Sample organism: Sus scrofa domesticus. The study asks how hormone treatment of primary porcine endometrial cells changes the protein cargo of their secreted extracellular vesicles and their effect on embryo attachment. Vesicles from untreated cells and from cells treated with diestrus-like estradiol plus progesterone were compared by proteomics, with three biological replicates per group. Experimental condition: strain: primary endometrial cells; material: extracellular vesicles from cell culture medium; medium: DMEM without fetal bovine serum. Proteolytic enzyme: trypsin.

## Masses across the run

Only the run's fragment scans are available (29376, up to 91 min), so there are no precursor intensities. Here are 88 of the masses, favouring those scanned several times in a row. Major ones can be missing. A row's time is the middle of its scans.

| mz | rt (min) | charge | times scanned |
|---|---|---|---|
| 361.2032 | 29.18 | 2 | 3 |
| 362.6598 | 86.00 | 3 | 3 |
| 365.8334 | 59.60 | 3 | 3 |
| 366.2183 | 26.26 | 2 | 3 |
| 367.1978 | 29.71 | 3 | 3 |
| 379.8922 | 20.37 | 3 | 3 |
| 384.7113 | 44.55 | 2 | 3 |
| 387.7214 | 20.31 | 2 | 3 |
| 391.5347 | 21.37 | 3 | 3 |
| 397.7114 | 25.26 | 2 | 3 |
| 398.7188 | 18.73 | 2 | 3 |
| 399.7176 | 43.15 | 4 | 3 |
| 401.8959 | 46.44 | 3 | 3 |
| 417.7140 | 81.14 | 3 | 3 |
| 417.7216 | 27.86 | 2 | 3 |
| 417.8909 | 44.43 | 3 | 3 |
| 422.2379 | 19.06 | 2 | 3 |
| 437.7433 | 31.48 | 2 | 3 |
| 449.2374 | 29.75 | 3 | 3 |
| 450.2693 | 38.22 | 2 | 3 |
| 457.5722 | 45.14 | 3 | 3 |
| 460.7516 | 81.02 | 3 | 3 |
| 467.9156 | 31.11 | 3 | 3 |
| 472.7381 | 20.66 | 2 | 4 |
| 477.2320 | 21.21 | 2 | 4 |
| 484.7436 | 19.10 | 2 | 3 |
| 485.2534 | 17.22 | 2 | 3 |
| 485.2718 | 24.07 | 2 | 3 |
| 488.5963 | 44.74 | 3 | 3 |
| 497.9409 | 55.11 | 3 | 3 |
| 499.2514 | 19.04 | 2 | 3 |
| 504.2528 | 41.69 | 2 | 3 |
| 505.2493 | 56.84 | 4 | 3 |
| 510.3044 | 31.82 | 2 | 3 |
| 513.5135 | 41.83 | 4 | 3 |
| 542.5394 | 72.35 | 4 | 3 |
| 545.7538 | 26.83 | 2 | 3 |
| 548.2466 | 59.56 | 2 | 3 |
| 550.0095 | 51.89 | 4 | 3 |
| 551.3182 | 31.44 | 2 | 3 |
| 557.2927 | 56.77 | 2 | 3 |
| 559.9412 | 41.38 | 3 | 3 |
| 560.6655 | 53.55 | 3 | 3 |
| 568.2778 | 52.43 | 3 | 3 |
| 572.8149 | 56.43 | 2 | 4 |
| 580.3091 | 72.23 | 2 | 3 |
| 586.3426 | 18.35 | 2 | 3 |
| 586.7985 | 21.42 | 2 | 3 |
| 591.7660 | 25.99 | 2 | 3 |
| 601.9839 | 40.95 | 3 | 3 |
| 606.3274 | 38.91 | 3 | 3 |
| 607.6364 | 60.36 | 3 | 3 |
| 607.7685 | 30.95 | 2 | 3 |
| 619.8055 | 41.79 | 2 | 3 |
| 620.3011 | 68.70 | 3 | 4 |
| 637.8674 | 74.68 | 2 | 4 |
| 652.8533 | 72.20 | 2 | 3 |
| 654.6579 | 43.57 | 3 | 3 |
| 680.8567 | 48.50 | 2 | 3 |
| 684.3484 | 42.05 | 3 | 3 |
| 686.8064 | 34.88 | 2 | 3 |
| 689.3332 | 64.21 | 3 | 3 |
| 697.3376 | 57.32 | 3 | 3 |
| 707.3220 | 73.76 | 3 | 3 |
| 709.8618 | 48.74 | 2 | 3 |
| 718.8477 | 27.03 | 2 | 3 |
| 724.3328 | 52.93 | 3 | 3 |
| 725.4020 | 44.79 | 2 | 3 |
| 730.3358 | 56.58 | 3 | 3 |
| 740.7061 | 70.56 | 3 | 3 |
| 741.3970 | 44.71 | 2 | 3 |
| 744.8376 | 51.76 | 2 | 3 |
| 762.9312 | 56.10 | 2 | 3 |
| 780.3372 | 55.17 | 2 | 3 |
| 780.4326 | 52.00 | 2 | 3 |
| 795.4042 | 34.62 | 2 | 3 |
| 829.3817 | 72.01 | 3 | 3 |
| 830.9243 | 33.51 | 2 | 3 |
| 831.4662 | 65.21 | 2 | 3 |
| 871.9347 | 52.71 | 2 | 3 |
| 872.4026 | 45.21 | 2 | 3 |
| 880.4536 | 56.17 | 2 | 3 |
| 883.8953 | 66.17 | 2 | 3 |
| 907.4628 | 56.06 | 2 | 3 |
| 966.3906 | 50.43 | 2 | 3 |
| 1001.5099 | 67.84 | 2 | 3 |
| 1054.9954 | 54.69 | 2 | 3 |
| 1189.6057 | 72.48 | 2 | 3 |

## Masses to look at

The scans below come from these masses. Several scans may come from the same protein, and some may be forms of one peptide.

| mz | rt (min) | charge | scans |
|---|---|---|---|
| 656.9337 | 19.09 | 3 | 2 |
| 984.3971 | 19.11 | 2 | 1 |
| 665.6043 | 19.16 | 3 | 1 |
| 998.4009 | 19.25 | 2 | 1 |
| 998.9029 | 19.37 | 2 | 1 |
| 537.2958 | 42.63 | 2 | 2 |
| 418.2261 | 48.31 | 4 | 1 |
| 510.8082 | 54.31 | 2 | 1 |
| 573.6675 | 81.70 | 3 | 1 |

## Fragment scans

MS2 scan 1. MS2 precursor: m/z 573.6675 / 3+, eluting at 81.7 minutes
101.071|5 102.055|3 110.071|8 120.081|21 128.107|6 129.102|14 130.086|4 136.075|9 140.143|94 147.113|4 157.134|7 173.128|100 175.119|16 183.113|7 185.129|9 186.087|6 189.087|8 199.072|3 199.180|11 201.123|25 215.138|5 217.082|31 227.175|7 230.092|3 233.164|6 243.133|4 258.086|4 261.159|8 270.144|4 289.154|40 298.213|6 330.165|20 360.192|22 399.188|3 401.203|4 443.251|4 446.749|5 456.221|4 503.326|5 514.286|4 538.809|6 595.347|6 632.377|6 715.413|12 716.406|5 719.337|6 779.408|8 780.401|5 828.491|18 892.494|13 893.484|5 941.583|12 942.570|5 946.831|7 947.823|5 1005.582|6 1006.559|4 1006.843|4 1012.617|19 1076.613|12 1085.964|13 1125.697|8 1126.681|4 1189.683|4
Labelled peaks: y1 +R (175.119), y4 +SLK (503.326), y5 +E (632.377), y6 +M[Oxidation] (779.408), y7 +I (892.494), y7^2 (446.749), y8 +I (1005.582), y9 +A (1076.613), y9^2 (538.809), y10 +I (1189.683), y10^2 (595.347), y12^2 +EI (716.406), b2 +SL (201.123), y6-64 (715.413), y7-64 (828.491), y8-64 (941.583), y9-64 (1012.617), y10-64 (1125.697), b2-18 (183.113), b3-18 (270.144), b4-18 (399.188), a2 (173.128), int IIA (298.213), int LSE (330.165), int LSEI (443.251), immonium E (102.055)
Match: SLSEIIAIIM[Oxidation]ESLKR (90%)

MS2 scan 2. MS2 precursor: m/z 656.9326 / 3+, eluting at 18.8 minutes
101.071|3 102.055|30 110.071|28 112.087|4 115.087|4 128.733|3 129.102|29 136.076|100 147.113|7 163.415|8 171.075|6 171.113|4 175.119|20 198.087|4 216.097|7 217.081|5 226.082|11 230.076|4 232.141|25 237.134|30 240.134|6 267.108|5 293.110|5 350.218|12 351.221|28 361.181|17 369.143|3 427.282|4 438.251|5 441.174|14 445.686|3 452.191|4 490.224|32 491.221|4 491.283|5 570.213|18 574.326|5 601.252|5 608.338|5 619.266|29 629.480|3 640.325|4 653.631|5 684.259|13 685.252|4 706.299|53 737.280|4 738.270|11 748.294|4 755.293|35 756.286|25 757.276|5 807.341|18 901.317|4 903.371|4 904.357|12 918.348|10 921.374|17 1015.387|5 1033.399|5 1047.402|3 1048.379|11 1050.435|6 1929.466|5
Labelled peaks: y1 +R (175.119), y2 +G (232.141), y3 +E (361.181), y4 +E (490.224), y5 +E (619.266), y6 +S (706.299), y7 +T (807.341), y8 +N (921.374), y9 +E (1050.435), b4 (441.174), b5 +E (570.213), b6 +N (684.259), b7 +A (755.293), b8 +Y (918.348), b9 +E (1047.402), y5-18 (601.252), y8-18 (903.371), y8-17 (904.357), y8-18^2 (452.191), y9-17 (1033.399), b7-18 (737.280), b7-17 (738.270), b7-18^2 (369.143), b8-17 (901.317), int NT-18 (198.087), int NT (216.097), int SE (217.081), int EH (267.108), int YE (293.110), immonium E (102.055), immonium H (110.071), immonium R-17 (112.087), immonium Y (136.076)
Match: SSEHENAYENTSEEEGR at M+1 (99%)

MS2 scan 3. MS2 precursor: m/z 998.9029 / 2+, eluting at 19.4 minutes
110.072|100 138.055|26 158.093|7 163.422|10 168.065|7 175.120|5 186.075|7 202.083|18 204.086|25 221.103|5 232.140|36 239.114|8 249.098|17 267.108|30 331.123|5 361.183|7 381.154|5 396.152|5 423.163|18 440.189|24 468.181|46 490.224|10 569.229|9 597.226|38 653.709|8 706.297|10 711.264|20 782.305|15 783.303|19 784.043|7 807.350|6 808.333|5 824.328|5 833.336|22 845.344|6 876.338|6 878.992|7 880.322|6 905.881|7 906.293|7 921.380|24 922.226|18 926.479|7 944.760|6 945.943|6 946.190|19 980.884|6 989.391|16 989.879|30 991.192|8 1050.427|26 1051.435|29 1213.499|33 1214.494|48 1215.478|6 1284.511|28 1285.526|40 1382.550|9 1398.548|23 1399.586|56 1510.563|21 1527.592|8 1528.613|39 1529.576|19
Labelled peaks: y1 +R (175.120), y2 +G (232.140), y3 +E (361.183), y4 +E (490.224), y6 +SE (706.297), y7 +T (807.350), y8 +N (921.380), y9 +E (1050.427), y10 +Y (1213.499), y11 +A (1284.511), y13 +EN (1527.592), b2 +SN (202.083), b3 +E (331.123), b4 +H (468.181), b5 +E (597.226), b6 +N (711.264), b7 +A (782.305), y1-17 (158.093), y13-17 (1510.563), y14-17^2 (824.328), a4 (440.189), a5 (569.229), parent-17^2 (989.391), int EH-28 (239.114), int EH-18 (249.098), int EH (267.108), int NEH (381.154), int EHE (396.152), immonium H (110.072), b7 isotope (783.303), y9 isotope (1051.435), y10 isotope (1214.494)
Match: SNEHENAYENTSEEEGR at M+2 (98%)

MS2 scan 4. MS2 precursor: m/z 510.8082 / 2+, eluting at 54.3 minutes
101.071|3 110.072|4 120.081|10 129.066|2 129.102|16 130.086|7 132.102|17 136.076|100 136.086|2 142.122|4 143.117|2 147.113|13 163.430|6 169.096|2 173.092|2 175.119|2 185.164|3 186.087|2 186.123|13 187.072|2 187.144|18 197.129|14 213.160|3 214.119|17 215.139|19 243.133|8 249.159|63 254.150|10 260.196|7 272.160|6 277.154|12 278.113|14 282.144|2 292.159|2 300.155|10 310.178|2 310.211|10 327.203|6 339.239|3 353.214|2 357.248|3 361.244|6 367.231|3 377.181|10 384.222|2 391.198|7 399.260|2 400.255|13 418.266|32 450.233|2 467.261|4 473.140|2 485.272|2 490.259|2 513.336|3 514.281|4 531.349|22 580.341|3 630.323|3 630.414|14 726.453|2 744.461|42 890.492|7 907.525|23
Labelled peaks: y1 +K (147.113), y2 +I (260.196), y3 +T (361.244), y4 +G (418.266), y5 +I (531.349), y6 +V (630.414), y7 +N (744.461), y8 +Y (907.525), b2 +IY (277.154), b3 +N (391.198), y1-18 (129.102), y1-17 (130.086), y4-18 (400.255), y5-18 (513.336), y7-18 (726.453), y8-17 (890.492), a2 (249.159), int VI-28 (185.164), int NV-28 (186.123), int TI-28 (187.144), int TI-18 (197.129), int VI (213.160), int NV (214.119), int TI (215.139), int IGT-18 (254.150), int IGT (272.160), int YN (278.113), int NVI (327.203), int YNV (377.181), int NVIG (384.222), immonium Y (136.076)
Match: IYNVIGTIK (99%)

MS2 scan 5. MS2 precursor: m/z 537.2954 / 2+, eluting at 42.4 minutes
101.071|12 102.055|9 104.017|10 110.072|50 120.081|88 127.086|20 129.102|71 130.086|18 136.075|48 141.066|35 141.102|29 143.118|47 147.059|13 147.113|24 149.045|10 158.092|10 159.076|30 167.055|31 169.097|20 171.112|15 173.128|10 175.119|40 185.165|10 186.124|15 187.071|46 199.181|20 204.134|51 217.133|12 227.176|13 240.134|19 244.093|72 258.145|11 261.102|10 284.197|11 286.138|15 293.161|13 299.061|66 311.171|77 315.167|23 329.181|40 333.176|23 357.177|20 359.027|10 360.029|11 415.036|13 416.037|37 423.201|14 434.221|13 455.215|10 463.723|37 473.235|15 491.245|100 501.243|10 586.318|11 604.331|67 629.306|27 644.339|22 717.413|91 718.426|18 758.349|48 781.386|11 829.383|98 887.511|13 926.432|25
Labelled peaks: y1 +K (147.113), y2 +G (204.134), y3 +E (333.176), y4 +T (434.221), y5 +G (491.245), y6 +I (604.331), y7 +L (717.413), y9 +GI (887.511), b2 +AD (187.071), b3 +G (244.093), b4 +I (357.177), y1-18 (129.102), y1-17 (130.086), y2-18 (186.124), y3-18 (315.167), y5-18 (473.235), y6-18 (586.318), a2 (159.076), a4 (329.181), int GIL (284.197), int DGI (286.138), immonium E (102.055)
Match: ADGILIGTEGK (99%)

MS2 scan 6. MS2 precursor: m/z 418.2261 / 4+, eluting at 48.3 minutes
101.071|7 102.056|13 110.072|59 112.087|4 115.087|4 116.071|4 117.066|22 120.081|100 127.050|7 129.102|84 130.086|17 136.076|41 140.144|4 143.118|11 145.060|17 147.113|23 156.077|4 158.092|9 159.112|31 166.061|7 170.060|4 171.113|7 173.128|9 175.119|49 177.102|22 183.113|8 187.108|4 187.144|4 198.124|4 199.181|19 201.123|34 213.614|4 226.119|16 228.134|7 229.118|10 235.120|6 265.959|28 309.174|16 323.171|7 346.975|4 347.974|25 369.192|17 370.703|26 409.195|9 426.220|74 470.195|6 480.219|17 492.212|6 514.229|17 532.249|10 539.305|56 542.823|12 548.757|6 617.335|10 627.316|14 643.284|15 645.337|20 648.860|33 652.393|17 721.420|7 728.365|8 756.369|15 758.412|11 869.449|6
Labelled peaks: y1 +R (175.119), y4 +GGH (426.220), y4^2 (213.614), y5 +L (539.305), y6 +I (652.393), y9^2 +RYI (542.823), y11^2 +PD (648.860), b2 +GS (145.060), y1-17 (158.092), y4-17 (409.195), b2-18 (127.050), b3-18 (226.119), a2 (117.066), int LGG (228.134), int PDRY (532.249), int PDRYI (645.337), immonium E (102.056), immonium H (110.072), immonium R-17 (112.087), immonium Y (136.076)
Match: GSVEPDRYIILGGHR at M+1 (99%)

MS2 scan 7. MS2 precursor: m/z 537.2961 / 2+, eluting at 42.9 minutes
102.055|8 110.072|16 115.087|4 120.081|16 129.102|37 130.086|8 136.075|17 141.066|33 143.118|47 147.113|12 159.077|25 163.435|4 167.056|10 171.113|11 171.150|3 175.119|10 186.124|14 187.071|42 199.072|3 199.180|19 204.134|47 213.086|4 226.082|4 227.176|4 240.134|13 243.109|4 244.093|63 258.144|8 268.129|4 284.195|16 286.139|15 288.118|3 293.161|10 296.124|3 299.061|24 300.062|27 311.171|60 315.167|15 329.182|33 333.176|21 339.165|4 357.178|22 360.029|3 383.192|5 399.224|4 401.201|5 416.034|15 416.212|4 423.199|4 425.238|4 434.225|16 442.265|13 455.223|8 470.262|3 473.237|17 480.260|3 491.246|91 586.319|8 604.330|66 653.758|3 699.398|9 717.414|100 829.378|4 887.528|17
The same precursor as scan 5. The peaks in common include scan 5's y1, y2, y3, y4, y5, y6, y7 and y9.
Labelled peaks: y1 +K (147.113), y2 +G (204.134), y3 +E (333.176), y4 +T (434.225), y5 +G (491.246), y6 +I (604.330), y7 +L (717.414), y9 +GI (887.528), b2 +AD (187.071), b3 +G (244.093), b4 +I (357.178), b5 +L (470.262), y1-18 (129.102), y1-17 (130.086), y2-18 (186.124), y3-18 (315.167), y4-18 (416.212), y5-18 (473.237), y6-18 (586.319), y7-18 (699.398), b3-18 (226.082), b4-18 (339.165), a2 (159.077), a4 (329.182), a5 (442.265), int GI-28 (143.118), int GI (171.113), int IL-28 (199.180), int IL (227.176), int GIL (284.195), int DGI (286.139), int GTE (288.118), int DGIL (399.224), int IGTE (401.201), immonium E (102.055)
Match: ADGILIGTEGK (99%)

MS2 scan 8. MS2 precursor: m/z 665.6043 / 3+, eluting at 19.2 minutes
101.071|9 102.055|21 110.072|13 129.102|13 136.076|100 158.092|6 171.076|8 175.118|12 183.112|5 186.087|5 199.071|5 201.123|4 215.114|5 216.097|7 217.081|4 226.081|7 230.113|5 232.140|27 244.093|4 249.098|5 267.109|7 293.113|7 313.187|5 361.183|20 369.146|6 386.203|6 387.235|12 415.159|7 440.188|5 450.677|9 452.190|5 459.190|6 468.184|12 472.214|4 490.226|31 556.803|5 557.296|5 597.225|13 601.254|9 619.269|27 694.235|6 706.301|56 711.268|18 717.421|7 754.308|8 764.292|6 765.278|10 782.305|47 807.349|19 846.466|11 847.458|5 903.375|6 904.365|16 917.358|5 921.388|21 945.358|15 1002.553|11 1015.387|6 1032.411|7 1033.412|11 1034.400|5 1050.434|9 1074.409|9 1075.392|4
Labelled peaks: y1 +R (175.118), y2 +G (232.140), y3 +E (361.183), y4 +E (490.226), y5 +E (619.269), y6 +S (706.301), y7 +T (807.349), y8 +N (921.388), y9 +E (1050.434), b4 (468.184), b5 +E (597.225), b6 +N (711.268), b7 +A (782.305), b9 +YE (1074.409), y1-17 (158.092), y2-17 (215.114), y4-18 (472.214), y5-18 (601.254), y8-18 (903.375), y8-17 (904.365), y8-18^2 (452.190), y9-17 (1033.412), b4-17^2 (226.081), b6-17 (694.235), b7-18 (764.292), b7-17 (765.278), a4 (440.188), a7 (754.308), int NA (186.087), int SE-18 (199.071), int NT (216.097), int SE (217.081), int NE (244.093), int EH-18 (249.098), int EH (267.109), int YE (293.113), immonium E (102.055), immonium H (110.072), immonium Y (136.076)
Match: SNEHENAYENTSEEEGR (99%)

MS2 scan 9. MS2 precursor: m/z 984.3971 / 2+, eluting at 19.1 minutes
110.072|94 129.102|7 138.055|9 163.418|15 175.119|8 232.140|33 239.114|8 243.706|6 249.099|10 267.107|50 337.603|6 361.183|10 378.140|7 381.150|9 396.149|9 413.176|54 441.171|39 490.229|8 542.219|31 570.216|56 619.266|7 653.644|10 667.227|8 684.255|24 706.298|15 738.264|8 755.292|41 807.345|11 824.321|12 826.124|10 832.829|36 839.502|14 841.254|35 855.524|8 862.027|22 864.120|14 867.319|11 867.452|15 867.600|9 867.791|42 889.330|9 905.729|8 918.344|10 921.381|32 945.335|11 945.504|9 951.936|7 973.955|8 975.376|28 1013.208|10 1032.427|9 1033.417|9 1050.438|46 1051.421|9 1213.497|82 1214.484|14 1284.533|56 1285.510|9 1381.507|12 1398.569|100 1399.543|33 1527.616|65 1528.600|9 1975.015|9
Labelled peaks: y1 +R (175.119), y2 +G (232.140), y3 +E (361.183), y4 +E (490.229), y5 +E (619.266), y6 +S (706.298), y7 +T (807.345), y8 +N (921.381), y9 +E (1050.438), y10 +Y (1213.497), y11 +A (1284.533), y12 +N (1398.569), y13 +E (1527.616), y14^2 +H (832.829), b4 (441.171), b5 +E (570.216), b6 +N (684.255), b7 +A (755.292), b8 +Y (918.344), y9-18 (1032.427), y9-17 (1033.417), y14-17^2 (824.321), b6-17 (667.227), b7-17 (738.264), a4 (413.176), a5 (542.219), parent-18^2 (975.376), int EH-28 (239.114), int EH-18 (249.099), int EH (267.107), int EHE-18 (378.140), int HEN (381.150), int EHE (396.149), immonium H (110.072)
Match: SSEHENAYENTSEEEGR (99%)

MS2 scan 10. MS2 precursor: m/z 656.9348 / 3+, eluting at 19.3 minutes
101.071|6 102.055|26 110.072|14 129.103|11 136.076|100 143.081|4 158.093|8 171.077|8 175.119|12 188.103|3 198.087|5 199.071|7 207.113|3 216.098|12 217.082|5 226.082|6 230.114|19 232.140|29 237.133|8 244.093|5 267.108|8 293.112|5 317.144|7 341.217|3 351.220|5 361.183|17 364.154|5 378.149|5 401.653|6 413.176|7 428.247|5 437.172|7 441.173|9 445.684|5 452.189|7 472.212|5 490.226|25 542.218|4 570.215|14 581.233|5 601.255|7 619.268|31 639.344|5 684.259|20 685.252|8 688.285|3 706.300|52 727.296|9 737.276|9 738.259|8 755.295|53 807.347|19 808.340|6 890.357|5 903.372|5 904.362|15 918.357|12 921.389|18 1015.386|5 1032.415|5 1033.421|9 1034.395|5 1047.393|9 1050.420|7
Labelled peaks: y1 +R (175.119), y2 +G (232.140), y3 +E (361.183), y4 +E (490.226), y5 +E (619.268), y6 +S (706.300), y7 +T (807.347), y8 +N (921.389), b4 (441.173), b5 +E (570.215), b6 +N (684.259), b7 +A (755.295), b7^2 (378.149), b8 +Y (918.357), b9 +E (1047.393), y1-17 (158.093), y4-18 (472.212), y5-18 (601.255), y6-18 (688.285), y8-18 (903.372), y8-17 (904.362), y8-18^2 (452.189), y9-18 (1032.415), a4 (413.176), a5 (542.218), a7 (727.296), a8 (890.357), int NT-28 (188.103), int NT-18 (198.087), int SE-18 (199.071), int NT (216.098), int SE (217.082), int EN-18 (226.082), int EN (244.093), int EH (267.108), int YE (293.112), immonium E (102.055), immonium H (110.072), immonium Y (136.076), y9-18 isotope (1033.421)
Match: SSEHENAYENTSEEEGR at M+1 (99%)

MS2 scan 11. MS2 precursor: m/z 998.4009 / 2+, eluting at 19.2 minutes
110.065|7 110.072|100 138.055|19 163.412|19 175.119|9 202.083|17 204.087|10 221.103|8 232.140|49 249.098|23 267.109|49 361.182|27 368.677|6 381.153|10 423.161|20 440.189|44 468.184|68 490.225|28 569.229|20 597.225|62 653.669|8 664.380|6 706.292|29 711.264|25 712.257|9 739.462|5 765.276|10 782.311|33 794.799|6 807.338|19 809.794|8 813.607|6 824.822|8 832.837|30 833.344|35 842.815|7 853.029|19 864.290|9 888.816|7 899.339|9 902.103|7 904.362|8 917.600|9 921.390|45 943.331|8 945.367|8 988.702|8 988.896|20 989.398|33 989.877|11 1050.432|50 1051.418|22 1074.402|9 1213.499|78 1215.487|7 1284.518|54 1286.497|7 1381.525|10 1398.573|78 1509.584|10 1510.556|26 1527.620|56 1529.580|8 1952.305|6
Labelled peaks: y1 +R (175.119), y2 +G (232.140), y3 +E (361.182), y4 +E (490.225), y6 +SE (706.292), y7 +T (807.338), y8 +N (921.390), y9 +E (1050.432), y10 +Y (1213.499), y11 +A (1284.518), y12 +N (1398.573), y13 +E (1527.620), y14^2 +H (832.837), b2 +SN (202.083), b4 +EH (468.184), b5 +E (597.225), b6 +N (711.264), b7 +A (782.311), b8 +Y (945.367), b9 +E (1074.402), y8-17 (904.362), y13-18 (1509.584), b7-17 (765.276), a4 (440.189), a5 (569.229), parent-18^2 (988.896), parent-17^2 (989.398), int EH-18 (249.098), int EH (267.109), int NEH (381.153), immonium H (110.072), y14^2 isotope (833.344)
Match: SNEHENAYENTSEEEGR at M+1 (99%)

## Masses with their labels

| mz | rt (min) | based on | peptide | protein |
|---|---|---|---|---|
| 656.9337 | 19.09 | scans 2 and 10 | SSEHENAYENTSEEEGR at M+1 | a variant or close relative of PDZK1IP1 |
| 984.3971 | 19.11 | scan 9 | SSEHENAYENTSEEEGR | a variant or close relative of PDZK1IP1 |
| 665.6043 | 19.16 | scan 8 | SNEHENAYENTSEEEGR | PDZK1IP1 |
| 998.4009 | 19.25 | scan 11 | SNEHENAYENTSEEEGR at M+1 | PDZK1IP1 |
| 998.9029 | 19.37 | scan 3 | SNEHENAYENTSEEEGR at M+2 | PDZK1IP1 |
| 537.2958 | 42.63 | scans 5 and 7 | ADGILIGTEGK | PDZK1IP1 |
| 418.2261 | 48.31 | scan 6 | GSVEPDRYIILGGHR at M+1 | NAALAD2 |
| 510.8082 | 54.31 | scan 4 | IYNVIGTIK | NAALAD2 |
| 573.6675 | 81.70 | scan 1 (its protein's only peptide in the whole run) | SLSEIIAIIM[Oxidation]ESLKR | IDNK (rests on one peptide) |

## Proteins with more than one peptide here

- Scans 2, 3, 5, 7, 8, 9, 10 and 11: 3 peptides of PDZK1-interacting protein 1 (PDZK1IP1, Q6ITQ4) or of its close relatives.
- Scans 4 and 6: 2 peptides of N-acetylated-alpha-linked acidic dipeptidase 2 (NAALAD2, A0A8D1G8N6). These scans cover residues 345-368 of its 741 residues.